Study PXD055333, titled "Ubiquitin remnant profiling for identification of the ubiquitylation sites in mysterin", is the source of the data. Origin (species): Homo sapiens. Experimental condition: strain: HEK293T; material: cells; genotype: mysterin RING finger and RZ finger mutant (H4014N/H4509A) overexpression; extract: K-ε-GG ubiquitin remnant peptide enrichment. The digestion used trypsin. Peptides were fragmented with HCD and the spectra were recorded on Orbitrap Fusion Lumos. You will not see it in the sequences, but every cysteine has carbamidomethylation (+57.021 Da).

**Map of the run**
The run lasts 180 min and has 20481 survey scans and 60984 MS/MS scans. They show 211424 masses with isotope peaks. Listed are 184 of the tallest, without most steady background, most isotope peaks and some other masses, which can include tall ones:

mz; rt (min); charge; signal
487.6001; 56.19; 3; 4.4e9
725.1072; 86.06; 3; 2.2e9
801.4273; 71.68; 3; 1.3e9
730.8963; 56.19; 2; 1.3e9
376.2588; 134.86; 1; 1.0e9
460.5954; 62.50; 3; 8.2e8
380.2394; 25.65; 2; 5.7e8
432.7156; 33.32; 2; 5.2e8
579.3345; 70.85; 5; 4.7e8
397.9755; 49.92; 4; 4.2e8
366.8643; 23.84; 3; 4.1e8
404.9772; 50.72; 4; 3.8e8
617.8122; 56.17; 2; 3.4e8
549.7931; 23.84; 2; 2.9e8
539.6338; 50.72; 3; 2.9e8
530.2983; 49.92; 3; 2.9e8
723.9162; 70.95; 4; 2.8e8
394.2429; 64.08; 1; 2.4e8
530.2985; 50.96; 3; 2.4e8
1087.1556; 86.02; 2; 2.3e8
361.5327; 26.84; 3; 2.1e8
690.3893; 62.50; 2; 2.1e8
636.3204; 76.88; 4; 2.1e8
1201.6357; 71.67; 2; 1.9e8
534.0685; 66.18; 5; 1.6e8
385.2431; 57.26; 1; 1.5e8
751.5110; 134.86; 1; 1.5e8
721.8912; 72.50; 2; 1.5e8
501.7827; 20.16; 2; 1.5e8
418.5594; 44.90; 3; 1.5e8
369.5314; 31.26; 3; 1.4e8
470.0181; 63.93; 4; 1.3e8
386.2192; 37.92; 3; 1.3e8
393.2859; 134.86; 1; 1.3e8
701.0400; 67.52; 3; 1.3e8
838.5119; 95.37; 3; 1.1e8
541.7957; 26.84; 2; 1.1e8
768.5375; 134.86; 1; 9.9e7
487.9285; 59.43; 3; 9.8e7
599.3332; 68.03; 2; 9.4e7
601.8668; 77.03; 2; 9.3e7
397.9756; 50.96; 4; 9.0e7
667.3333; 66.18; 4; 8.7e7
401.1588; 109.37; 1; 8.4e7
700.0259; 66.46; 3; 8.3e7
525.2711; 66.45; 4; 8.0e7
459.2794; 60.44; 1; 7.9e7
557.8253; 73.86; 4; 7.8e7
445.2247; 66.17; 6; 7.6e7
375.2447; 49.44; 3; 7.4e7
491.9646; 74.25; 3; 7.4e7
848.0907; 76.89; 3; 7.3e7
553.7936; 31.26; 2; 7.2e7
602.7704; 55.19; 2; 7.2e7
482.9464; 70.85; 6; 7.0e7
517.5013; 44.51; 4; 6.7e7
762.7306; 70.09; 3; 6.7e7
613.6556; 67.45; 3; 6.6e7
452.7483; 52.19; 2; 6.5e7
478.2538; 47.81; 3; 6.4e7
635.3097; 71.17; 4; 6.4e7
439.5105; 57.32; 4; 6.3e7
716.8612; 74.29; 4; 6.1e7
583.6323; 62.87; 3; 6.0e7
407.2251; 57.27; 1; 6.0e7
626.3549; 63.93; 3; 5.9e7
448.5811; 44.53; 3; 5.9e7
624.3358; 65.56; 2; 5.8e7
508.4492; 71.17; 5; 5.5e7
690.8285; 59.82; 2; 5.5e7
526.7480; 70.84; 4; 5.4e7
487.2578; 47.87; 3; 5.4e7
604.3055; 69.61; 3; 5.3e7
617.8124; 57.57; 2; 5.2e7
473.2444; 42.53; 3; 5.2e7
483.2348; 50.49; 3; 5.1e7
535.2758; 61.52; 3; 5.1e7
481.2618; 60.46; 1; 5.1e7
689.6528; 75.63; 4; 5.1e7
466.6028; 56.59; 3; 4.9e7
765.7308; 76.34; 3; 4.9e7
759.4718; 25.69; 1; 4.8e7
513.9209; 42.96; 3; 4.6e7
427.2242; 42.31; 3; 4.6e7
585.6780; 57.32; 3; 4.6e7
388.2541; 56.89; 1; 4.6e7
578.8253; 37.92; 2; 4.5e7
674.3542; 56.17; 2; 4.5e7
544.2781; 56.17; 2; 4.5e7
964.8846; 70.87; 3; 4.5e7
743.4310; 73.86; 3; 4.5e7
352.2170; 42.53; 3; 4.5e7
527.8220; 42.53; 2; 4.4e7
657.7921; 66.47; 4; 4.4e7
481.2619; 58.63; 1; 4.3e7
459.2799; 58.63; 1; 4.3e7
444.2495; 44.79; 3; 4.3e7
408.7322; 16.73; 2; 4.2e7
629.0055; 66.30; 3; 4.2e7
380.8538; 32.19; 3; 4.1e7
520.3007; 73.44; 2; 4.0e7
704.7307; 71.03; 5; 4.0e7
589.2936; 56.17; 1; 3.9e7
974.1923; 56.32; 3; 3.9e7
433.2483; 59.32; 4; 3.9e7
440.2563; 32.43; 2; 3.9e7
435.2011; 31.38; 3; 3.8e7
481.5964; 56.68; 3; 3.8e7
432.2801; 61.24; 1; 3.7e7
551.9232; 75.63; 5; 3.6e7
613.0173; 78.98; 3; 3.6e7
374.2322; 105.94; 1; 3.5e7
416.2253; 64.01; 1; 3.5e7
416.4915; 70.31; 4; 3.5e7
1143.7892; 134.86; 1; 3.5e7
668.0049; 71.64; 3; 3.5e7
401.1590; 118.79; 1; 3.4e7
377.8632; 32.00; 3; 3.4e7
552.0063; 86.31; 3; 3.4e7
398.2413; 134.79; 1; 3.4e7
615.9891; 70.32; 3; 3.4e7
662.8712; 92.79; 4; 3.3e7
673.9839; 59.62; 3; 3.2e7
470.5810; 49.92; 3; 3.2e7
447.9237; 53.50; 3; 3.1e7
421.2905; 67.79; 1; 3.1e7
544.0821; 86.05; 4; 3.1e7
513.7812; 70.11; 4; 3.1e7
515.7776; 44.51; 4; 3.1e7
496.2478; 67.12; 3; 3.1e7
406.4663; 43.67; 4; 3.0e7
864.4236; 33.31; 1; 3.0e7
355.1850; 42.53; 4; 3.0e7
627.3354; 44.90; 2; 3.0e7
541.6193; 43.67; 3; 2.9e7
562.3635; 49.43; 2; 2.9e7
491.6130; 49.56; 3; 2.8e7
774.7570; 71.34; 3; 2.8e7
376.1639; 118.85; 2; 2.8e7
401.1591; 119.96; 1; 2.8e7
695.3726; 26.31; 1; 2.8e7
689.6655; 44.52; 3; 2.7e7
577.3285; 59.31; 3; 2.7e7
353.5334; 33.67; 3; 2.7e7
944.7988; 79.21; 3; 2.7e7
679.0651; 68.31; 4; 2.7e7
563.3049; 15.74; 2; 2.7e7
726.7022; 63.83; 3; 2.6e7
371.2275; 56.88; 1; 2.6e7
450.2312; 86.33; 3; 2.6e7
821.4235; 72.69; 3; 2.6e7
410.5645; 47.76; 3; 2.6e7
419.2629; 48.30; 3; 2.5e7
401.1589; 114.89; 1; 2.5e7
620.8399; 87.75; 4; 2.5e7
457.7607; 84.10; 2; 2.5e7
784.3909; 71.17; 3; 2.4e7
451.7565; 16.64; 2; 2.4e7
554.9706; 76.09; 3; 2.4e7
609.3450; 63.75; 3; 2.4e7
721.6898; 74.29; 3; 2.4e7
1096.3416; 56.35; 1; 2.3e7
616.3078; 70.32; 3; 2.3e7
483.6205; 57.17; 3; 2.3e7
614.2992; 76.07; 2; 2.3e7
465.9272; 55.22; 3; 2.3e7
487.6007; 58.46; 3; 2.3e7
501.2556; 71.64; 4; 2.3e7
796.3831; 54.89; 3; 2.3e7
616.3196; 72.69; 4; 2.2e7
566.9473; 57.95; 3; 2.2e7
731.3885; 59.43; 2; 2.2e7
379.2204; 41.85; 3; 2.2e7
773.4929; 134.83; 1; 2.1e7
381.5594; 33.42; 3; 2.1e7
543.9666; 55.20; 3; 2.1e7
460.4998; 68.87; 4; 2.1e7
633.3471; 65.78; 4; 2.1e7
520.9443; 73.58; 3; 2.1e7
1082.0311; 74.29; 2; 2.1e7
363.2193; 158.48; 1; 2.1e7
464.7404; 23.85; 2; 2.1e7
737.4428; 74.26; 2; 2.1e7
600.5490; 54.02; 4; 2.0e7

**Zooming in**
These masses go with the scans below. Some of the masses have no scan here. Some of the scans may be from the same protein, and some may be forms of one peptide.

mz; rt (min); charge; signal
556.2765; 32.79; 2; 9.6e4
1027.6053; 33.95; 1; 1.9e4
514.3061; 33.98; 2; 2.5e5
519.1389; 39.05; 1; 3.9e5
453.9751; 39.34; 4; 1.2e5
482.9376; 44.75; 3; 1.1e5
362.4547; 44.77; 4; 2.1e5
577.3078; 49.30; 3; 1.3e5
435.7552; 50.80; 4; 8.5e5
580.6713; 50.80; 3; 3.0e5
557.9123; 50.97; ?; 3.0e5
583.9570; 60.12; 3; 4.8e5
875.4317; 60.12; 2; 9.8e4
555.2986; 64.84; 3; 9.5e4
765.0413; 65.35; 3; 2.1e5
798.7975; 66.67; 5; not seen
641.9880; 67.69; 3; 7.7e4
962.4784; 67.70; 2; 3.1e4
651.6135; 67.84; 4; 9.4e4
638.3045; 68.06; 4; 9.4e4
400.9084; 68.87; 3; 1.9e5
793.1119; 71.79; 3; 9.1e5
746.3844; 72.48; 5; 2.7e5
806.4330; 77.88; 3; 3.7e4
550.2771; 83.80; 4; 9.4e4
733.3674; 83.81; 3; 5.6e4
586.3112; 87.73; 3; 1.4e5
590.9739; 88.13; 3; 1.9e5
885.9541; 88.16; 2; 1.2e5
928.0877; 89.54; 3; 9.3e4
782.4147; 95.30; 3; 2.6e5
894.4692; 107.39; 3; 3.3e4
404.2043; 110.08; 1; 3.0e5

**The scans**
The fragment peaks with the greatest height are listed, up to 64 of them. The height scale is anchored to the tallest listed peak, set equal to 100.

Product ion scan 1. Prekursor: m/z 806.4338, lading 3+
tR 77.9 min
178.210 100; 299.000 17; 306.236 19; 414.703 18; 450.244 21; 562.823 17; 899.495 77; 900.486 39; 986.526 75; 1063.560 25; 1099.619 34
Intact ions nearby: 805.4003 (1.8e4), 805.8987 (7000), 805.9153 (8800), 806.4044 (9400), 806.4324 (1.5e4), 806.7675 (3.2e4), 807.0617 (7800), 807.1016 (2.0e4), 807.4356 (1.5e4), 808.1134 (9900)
Hits:
#1 MAKEELLFGGK(gg)LSPELLNTGR (confidence 0.40)
#2 MAK(gg)EELLFGGKLSPELLNTGR (confidence 0.20)
Localization is not certain.
Marked peaks (top candidate):
  899.50 y8+
  450.24 y8++
  986.53 y9+
  1099.62 y10+

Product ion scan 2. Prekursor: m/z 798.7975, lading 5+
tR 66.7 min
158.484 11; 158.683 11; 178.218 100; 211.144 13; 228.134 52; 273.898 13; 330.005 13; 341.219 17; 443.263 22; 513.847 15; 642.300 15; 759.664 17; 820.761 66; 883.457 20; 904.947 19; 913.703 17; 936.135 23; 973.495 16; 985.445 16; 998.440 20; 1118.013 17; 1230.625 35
Hits:
#1 LNIPDTATETQCSVPIQCTDKTDK(gg)QEALFKPQAK (confidence 0.25)
#2 LNIPDTATETQCSVPIQCTDK(gg)TDKQEALFKPQAK (confidence 0.20)
#3 LNIPDTATETQCSVPIQCTDKTDKQEALFK(gg)PQAK (confidence 0.10)
Localization is not certain.
Marked peaks (top candidate):
  443.26 y4+
  1230.63 y20++
  820.76 y20+++
  936.14 y23+++
  228.13 b2+
  341.22 b3+

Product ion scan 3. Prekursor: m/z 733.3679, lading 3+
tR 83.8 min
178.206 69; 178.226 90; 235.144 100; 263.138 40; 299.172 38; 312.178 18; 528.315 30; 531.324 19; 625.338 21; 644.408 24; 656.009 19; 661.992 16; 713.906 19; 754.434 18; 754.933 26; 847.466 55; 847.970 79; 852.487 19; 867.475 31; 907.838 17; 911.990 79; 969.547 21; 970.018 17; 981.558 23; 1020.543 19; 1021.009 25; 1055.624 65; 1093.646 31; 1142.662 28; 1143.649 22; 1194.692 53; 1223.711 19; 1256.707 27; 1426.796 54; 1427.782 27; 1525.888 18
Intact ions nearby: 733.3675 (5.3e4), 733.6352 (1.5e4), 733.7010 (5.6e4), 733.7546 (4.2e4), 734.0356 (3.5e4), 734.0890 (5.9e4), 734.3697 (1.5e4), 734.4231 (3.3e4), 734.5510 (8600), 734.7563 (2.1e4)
Hits:
#1 ASGCEGEDVVTLLK(gg)EAIHR (confidence 0.90)
Marked peaks:
  312.18 y2+
  625.34 y5+
  867.48 y6+
  1093.65 y8+
  1194.69 y9+
  754.43 y12++
  847.47 y14++
  911.99 y15++
  754.93 y12++ iso1
  847.97 y14++ iso1

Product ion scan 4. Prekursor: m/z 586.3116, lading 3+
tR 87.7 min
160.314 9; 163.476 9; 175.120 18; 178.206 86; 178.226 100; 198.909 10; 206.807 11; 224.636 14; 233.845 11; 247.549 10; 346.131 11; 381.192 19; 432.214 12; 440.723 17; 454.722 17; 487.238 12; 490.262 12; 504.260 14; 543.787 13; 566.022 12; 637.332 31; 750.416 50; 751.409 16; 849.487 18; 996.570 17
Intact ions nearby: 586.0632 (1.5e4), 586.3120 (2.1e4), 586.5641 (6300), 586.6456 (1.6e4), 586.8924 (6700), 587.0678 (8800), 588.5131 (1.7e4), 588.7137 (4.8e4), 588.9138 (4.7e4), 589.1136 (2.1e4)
Hits:
#1 KSNFFHFVLALYDR (confidence 0.90)
Marked peaks:
  175.12 y1+
  637.33 y5+
  750.42 y6+
  849.49 y7+
  381.19 b6++
  454.72 b7++
  504.26 b8++
  490.26 y8-NH3++

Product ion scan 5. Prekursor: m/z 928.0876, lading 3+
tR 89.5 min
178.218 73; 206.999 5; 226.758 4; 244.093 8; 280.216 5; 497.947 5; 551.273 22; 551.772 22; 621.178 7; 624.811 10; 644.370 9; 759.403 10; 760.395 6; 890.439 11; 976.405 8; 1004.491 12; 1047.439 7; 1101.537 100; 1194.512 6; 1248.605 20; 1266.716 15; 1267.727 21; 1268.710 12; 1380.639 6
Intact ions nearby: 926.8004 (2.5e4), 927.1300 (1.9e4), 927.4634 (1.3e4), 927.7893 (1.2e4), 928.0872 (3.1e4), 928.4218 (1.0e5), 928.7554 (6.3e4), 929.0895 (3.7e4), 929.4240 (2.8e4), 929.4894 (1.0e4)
Hits:
#1 CSEEDLK(gg)AIQDMFPNMDQEVIR (confidence 0.90)
Marked peaks:
  644.37 y5+
  759.40 y6+
  890.44 y7+
  1004.49 y8+
  1101.54 y9+
  551.27 y9++
  1248.61 y10+
  624.81 y10++
  621.18 b5+
  976.41 b7+
  1047.44 b8+
  244.09 QD internal
  551.77 y9++ iso1

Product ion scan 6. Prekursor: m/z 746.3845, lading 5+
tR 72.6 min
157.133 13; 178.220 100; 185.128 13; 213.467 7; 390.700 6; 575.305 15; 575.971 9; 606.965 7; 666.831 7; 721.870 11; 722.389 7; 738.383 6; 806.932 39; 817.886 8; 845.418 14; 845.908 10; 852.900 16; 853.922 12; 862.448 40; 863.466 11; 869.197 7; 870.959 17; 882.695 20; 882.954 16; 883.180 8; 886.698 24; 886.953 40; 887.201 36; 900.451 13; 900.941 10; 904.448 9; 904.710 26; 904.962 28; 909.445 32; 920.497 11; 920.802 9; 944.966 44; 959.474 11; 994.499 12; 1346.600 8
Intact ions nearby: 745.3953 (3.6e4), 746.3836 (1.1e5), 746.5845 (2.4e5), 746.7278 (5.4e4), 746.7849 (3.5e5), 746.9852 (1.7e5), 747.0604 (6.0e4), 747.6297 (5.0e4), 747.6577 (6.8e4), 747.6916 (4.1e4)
Hits:
#1 LAAQENRPVTDHLDEQAVQGLK(gg)QIHQQLYDR (confidence 0.90)
Marked peaks:
  959.47 y7+
  721.87 y10++
  806.93 y12++
  870.96 y13++
  920.50 y14++
  185.13 b2+
  666.83 b12++
  845.42 b15++
  909.45 b16++
  944.97 b17++
  994.50 b18++
  862.45 b8-H2O+
  900.45 b16-H2O++
  900.94 b16-NH3++
  157.13 a2+

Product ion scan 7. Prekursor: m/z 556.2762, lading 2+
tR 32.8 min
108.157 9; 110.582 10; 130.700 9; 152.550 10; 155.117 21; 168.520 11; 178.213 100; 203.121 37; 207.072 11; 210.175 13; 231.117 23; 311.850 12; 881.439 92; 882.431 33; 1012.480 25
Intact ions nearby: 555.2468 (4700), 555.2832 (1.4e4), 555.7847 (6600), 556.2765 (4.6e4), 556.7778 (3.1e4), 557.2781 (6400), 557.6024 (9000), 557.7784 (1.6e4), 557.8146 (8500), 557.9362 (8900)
Hits:
#1 VMYEK(gg)EAK (confidence 0.70)
#2 VMYEKEAK(gg) (confidence 0.20)
Localization is not certain.
Marked peaks (top candidate):
  881.44 y6+
  1012.48 y7+
  231.12 b2+
  203.12 a2+

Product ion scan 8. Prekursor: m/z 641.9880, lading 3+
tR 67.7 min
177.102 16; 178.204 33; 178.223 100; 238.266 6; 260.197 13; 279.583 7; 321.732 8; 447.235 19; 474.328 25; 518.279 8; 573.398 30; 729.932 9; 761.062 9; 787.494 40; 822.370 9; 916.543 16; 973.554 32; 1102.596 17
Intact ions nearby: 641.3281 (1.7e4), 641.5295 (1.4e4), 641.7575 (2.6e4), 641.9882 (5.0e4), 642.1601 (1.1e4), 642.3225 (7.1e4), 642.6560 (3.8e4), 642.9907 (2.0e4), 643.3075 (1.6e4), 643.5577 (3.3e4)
Hits:
#1 GFK(gg)ASGCEGEDVVTLLK (confidence 0.99)
Marked peaks:
  260.20 y2+
  474.33 y4+
  573.40 y5+
  787.49 y7+
  916.54 y8+
  973.55 y9+
  1102.60 y10+
  447.24 b3+
  518.28 b4+
  822.37 b7+
  177.10 a2+

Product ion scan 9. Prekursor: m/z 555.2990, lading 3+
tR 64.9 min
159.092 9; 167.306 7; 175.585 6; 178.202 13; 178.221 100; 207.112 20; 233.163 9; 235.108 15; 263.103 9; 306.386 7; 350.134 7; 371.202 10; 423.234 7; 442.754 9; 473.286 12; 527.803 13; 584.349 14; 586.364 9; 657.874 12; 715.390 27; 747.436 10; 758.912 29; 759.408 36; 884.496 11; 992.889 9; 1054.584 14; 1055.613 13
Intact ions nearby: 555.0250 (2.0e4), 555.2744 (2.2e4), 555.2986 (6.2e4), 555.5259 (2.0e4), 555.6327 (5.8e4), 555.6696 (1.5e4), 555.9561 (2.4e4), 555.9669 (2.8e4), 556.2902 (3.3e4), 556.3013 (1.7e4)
Hits:
#1 FSDFLGLHSK(gg)LASK (confidence 0.90)
#2 FSDFLGLHSKLASK(gg) (confidence 0.10)
Localization is not certain.
Marked peaks (top candidate):
  747.44 y6+
  884.50 y7+
  442.75 y7++
  1054.58 y9+
  527.80 y9++
  584.35 y10++
  657.87 y11++
  715.39 y12++
  758.91 y13++
  235.11 b2+
  350.13 b3+
  207.11 a2+
  263.10 DF internal
  759.41 y13++ iso1

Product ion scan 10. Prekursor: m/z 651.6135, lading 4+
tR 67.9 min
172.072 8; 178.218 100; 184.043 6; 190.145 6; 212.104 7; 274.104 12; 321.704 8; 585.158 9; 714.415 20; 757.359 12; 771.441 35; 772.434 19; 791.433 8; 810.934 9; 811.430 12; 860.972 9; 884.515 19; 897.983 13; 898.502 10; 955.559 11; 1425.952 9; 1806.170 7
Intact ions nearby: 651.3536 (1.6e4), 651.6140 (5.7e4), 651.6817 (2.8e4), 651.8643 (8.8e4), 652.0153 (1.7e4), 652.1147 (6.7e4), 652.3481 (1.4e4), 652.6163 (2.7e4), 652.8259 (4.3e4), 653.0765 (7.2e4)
Hits:
#1 GNVYIHPTAK(gg)VAPSAVLGPNVSIGK (confidence 0.60)
Marked peaks:
  714.42 y7+
  771.44 y8+
  884.52 y9+
  172.07 b2+
  810.93 b15++
  811.43 b15++ iso1

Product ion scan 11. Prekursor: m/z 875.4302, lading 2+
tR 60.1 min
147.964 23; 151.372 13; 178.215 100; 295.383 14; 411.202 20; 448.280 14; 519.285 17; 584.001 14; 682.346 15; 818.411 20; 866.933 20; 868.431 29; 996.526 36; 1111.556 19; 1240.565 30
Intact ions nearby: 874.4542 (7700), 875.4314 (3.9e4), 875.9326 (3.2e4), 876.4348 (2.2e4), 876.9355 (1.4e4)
Hits:
#1 (pyro)-QGK(gg)VEDKWYSLSGR (confidence 0.90)
Marked peaks:
  519.29 y5+
  682.35 y6+
  868.43 y7+
  996.53 y8+
  1111.56 y9+
  411.20 b3+
  866.93 prec-NH3++

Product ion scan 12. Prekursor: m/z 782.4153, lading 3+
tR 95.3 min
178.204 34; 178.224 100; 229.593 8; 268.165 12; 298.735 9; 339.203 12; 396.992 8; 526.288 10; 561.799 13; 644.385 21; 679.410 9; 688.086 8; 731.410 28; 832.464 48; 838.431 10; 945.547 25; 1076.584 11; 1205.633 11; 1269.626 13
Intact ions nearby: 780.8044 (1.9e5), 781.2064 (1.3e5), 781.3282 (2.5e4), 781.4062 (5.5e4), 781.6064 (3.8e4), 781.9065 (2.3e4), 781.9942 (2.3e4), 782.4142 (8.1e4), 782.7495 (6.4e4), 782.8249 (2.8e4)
Hits:
#1 APVAIGVAAMSTAEMLTSGLK(gg)GR (confidence 0.90)
Marked peaks:
  644.39 y5+
  731.41 y6+
  832.46 y7+
  945.55 y8+
  1076.58 y9+
  1205.63 y10+
  268.17 b3+
  339.20 b4+
  679.41 b8+
  1269.63 b14+

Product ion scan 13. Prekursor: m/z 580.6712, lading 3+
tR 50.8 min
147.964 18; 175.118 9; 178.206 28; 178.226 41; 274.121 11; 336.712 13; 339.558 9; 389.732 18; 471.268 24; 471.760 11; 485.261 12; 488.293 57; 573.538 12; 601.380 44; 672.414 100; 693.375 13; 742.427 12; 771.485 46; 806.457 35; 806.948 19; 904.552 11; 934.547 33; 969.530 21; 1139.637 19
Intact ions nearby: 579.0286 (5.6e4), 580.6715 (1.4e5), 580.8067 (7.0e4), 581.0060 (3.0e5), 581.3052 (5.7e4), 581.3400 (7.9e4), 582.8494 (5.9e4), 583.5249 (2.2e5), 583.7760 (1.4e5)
Hits:
#1 KKLYCIYVAIGQKR (confidence 0.99)
Marked peaks:
  175.12 y1+
  488.29 y4+
  601.38 y5+
  672.41 y6+
  336.71 y6++
  771.49 y7+
  934.55 y8+
  693.38 b5+
  806.46 b6+
  969.53 b7+
  485.26 b7++
  1139.64 b9+
  471.27 y4-NH3+
  274.12 CI internal

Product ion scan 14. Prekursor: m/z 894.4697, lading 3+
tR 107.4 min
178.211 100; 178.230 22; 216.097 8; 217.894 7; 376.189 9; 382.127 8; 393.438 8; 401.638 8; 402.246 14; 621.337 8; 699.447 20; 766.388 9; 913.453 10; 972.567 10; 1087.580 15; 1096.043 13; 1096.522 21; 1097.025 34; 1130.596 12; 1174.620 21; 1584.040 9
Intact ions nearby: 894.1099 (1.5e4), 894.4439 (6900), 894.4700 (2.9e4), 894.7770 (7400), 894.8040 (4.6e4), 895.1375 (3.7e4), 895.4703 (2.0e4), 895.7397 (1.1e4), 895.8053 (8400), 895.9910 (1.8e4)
Hits:
#1 GIFETK(gg)FLSQIESDCLALLQVR (confidence 0.60)
Marked peaks:
  402.25 y3+
  699.45 y6+
  972.57 y8+
  1087.58 y9+
  1174.62 y10+

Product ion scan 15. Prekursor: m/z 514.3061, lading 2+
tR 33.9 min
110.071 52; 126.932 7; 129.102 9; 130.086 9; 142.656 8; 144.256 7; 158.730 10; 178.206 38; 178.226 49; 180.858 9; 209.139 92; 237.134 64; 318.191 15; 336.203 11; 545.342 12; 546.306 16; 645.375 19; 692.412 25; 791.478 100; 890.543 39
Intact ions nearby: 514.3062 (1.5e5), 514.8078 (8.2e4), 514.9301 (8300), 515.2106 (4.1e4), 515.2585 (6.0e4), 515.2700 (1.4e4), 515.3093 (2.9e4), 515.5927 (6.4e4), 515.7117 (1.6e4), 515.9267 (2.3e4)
Hits:
#1 HVVFGK(gg)VK (confidence 0.95)
Marked peaks:
  545.34 y4+
  692.41 y5+
  791.48 y6+
  890.54 y7+
  237.13 b2+
  336.20 b3+
  129.10 y1-H2O+
  130.09 y1-NH3+
  318.19 b3-H2O+
  209.14 a2+
  546.31 VFGK(gg) internal
  110.07 imm. H

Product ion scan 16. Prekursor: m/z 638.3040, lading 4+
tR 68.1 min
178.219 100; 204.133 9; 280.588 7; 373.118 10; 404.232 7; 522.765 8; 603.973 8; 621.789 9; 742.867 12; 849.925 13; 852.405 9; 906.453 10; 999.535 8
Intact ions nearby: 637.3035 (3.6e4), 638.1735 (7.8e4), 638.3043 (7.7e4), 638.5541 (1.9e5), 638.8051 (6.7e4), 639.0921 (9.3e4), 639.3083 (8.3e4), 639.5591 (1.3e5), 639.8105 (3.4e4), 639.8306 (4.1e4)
Hits:
#1 ENM(ox)YAVQTLK(gg)DFQYVDRDGK (confidence 0.90)
Marked peaks:
  204.13 y2+
  852.41 y7+
  621.79 y10++
  742.87 y11++
  849.93 y13++
  373.12 b3-H2O+

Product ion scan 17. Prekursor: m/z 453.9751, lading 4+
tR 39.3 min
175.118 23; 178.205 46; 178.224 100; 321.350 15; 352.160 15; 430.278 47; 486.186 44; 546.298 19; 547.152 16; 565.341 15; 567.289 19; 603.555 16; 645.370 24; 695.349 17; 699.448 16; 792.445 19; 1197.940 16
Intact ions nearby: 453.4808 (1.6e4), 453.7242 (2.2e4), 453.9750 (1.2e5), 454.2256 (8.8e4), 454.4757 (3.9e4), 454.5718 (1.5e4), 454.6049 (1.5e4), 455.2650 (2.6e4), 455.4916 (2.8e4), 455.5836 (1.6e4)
Hits:
#1 VGKEDSSSTEFVEK(gg)R picked at isotope +1 (confidence 0.90)
Marked peaks:
  175.12 y1+
  546.30 y3+
  645.37 y4+
  792.45 y5+
  352.16 b7++

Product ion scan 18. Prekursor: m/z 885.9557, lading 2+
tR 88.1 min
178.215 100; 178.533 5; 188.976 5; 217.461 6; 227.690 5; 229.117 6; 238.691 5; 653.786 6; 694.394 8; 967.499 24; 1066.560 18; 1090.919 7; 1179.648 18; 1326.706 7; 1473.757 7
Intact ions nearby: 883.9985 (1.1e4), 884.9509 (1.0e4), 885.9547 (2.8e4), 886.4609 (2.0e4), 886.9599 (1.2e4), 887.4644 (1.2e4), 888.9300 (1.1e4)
Hits:
#1 LDESFLVSWTK(gg)GFK (confidence 0.85)
Marked peaks:
  694.39 y5+
  967.50 y7+
  1066.56 y8+
  1179.65 y9+
  1326.71 y10+
  229.12 b2+

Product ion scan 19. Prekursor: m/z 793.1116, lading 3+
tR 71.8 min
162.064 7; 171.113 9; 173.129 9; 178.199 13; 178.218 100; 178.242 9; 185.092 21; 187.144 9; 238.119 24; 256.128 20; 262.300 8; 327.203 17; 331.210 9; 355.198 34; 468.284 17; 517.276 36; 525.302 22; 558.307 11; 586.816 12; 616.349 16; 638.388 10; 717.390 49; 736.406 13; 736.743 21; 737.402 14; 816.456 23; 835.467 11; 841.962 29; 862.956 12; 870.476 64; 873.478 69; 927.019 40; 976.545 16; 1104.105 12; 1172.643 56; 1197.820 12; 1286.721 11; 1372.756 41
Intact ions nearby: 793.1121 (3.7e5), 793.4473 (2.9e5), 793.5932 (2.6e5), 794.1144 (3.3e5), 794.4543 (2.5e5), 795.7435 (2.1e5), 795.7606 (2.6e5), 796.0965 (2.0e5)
Hits:
#1 VAPSAVLGPNVSIGK(gg)GVTVGEGVR (confidence 0.99)
Marked peaks:
  331.21 y3+
  517.28 y5+
  616.35 y6+
  717.39 y7+
  816.46 y8+
  873.48 y9+
  558.31 y10++
  1172.64 y11+
  586.82 y11++
  1372.76 y13+
  736.41 y14++
  841.96 y16++
  870.48 y17++
  927.02 y18++
  976.55 y19++
  1104.11 y22++
  171.11 b2+
  355.20 b4+
  525.30 b6+
  638.39 b7+
  327.20 a4+
  185.09 PS internal
  238.12 APS-H2O internal
  256.13 APS internal
  468.28 PSAVL internal

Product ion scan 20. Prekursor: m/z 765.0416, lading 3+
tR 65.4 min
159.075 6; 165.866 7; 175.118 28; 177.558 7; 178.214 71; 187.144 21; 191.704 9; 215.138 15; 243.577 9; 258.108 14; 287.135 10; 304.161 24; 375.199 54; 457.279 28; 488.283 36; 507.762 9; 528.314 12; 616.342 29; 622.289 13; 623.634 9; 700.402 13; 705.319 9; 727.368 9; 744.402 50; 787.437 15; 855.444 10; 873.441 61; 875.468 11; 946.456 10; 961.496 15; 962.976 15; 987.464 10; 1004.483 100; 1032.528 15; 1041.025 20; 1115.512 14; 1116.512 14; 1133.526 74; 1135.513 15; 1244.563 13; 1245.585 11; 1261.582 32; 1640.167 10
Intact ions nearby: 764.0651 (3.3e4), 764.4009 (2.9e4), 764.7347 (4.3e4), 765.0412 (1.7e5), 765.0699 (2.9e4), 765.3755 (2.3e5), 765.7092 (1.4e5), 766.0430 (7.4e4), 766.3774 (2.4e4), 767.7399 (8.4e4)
Hits:
#1 TLK(gg)ATASSSAQEMEQQLAER (confidence 0.99)
Marked peaks:
  175.12 y1+
  304.16 y2+
  375.20 y3+
  488.28 y4+
  616.34 y5+
  744.40 y6+
  873.44 y7+
  1004.48 y8+
  1133.53 y9+
  1261.58 y10+
  215.14 b2+
  457.28 b3+
  528.31 b4+
  700.40 b6+
  787.44 b7+
  961.50 b9+
  1032.53 b10+
  287.14 y2-NH3+
  727.37 y6-NH3+
  855.44 y7-H2O+
  987.46 y8-NH3+
  1115.51 y9-H2O+
  1116.51 y9-NH3+
  1244.56 y10-NH3+
  622.29 y10-H2O++
  507.76 b10-H2O++
  187.14 a2+
  159.08 AS internal
  258.11 QE internal

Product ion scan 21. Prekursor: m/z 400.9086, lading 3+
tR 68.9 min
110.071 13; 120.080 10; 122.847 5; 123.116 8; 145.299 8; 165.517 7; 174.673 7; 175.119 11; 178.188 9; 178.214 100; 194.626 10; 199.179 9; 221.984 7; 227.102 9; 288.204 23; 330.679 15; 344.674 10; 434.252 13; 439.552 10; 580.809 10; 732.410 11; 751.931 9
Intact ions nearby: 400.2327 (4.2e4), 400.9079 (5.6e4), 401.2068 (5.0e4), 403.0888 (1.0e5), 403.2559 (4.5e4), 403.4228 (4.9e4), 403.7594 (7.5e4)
Hits: unassigned

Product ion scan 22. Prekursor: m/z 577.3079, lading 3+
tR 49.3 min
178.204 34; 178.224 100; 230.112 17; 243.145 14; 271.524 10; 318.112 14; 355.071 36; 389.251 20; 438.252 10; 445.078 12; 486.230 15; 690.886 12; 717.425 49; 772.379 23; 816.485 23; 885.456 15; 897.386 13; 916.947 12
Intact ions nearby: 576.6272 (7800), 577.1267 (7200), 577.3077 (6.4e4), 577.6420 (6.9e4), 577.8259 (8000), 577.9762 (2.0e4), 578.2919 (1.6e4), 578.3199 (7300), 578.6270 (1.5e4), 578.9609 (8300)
Hits:
#1 TQQQVEAEVTNIK(gg)K (confidence 0.85)
Marked peaks:
  389.25 y2+
  717.43 y5+
  816.49 y6+
  230.11 b2+
  486.23 b4+
  897.39 b8-NH3+

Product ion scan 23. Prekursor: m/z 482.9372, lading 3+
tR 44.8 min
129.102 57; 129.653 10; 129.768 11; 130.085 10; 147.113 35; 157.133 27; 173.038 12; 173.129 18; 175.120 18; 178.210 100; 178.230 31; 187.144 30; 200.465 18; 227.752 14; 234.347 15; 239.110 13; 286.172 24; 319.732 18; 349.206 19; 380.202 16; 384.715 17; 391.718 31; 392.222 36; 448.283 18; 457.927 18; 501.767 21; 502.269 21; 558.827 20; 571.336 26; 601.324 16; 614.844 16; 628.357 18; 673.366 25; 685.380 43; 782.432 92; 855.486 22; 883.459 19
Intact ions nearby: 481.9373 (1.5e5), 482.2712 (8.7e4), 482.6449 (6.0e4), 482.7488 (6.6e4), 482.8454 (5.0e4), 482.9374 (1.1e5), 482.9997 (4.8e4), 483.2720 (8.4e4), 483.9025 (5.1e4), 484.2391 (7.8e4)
Hits:
#1 LAK(gg)HTPGGPWIR (confidence 0.90)
Marked peaks:
  175.12 y1+
  571.34 y4+
  286.17 y4++
  628.36 y5+
  685.38 y6+
  782.43 y7+
  391.72 y7++
  501.77 y9-H2O++
  157.13 a2+
  502.27 y9-H2O++ iso1

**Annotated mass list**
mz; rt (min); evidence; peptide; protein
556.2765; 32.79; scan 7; VMYEK(gg)EAK (site uncertain); TBCA
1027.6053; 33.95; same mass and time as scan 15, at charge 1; HVVFGK(gg)VK; PPIA
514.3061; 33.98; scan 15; HVVFGK(gg)VK; PPIA
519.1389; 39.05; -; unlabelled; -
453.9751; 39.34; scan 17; VGKEDSSSTEFVEK(gg)R picked at isotope +1; SNX2
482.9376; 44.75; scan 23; LAK(gg)HTPGGPWIR; GMPPA
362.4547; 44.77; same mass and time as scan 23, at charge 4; LAK(gg)HTPGGPWIR; GMPPA
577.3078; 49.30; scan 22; TQQQVEAEVTNIK(gg)K; COPS7B
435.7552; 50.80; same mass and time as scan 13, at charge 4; KKLYCIYVAIGQKR; ATP5F1A
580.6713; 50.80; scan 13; KKLYCIYVAIGQKR; ATP5F1A
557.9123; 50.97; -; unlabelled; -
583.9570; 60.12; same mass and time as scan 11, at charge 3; (pyro)-QGK(gg)VEDKWYSLSGR; TOLLIP
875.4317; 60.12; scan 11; (pyro)-QGK(gg)VEDKWYSLSGR; TOLLIP
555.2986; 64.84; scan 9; FSDFLGLHSK(gg)LASK (site uncertain); SNX2
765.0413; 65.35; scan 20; TLK(gg)ATASSSAQEMEQQLAER; COPS7B
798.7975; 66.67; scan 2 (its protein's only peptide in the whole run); LNIPDTATETQCSVPIQCTDKTDK(gg)QEALFKPQAK (only a guess); TANK, if the peptide is right (rests on one peptide)
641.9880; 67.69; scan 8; GFK(gg)ASGCEGEDVVTLLK; HK2
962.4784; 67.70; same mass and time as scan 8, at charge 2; GFK(gg)ASGCEGEDVVTLLK; HK2
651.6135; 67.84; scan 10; GNVYIHPTAK(gg)VAPSAVLGPNVSIGK (uncertain); GMPPA, if the peptide is right
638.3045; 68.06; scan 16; ENM(ox)YAVQTLK(gg)DFQYVDRDGK; EPN1
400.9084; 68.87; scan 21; unlabelled; -
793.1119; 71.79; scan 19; VAPSAVLGPNVSIGK(gg)GVTVGEGVR; GMPPA
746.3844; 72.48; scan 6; LAAQENRPVTDHLDEQAVQGLK(gg)QIHQQLYDR; TBCD
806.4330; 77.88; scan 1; MAKEELLFGGK(gg)LSPELLNTGR (only a guess); HK2, if the peptide is right
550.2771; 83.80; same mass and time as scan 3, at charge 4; ASGCEGEDVVTLLK(gg)EAIHR; HK2
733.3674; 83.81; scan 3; ASGCEGEDVVTLLK(gg)EAIHR; HK2
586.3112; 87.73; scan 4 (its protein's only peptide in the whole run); KSNFFHFVLALYDR; EBF2 (or a close relative) (rests on one peptide)
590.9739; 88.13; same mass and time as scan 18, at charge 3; LDESFLVSWTK(gg)GFK; HK2
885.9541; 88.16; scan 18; LDESFLVSWTK(gg)GFK; HK2
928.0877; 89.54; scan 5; CSEEDLK(gg)AIQDMFPNMDQEVIR; TOLLIP
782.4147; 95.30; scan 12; APVAIGVAAMSTAEMLTSGLK(gg)GR; EIF2D
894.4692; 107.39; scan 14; GIFETK(gg)FLSQIESDCLALLQVR (uncertain); HK2, if the peptide is right
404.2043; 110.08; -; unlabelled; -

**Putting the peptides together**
- Scans 3, 8 and 18: 3 peptides of Hexokinase-2 (HK2, P52789). These scans cover residues 163-176 and 622-643 of its 917 residues. Scans 1 and 14 may belong here too.
- Scans 5 and 11: 2 peptides of Toll-interacting protein (TOLLIP, Q9H0E2). These scans cover residues 144-157 and 229-250 of its 274 residues.
- Scans 9 and 17: 2 peptides of Sorting nexin-2 (SNX2, O60749). These scans cover residues 184-197 and 221-235 of its 519 residues.
- Scans 19 and 23: 2 peptides of Mannose-1-phosphate guanylyltransferase regulatory subunit alpha (GMPPA, Q96IJ6). These scans cover residues 273-284 and 295-318 of its 420 residues. Scan 10 may belong here too.
- Scans 20 and 22: 2 peptides of COP9 signalosome complex subunit 7b (COPS7B, Q9H9Q2). These scans cover residues 205-238 of its 264 residues.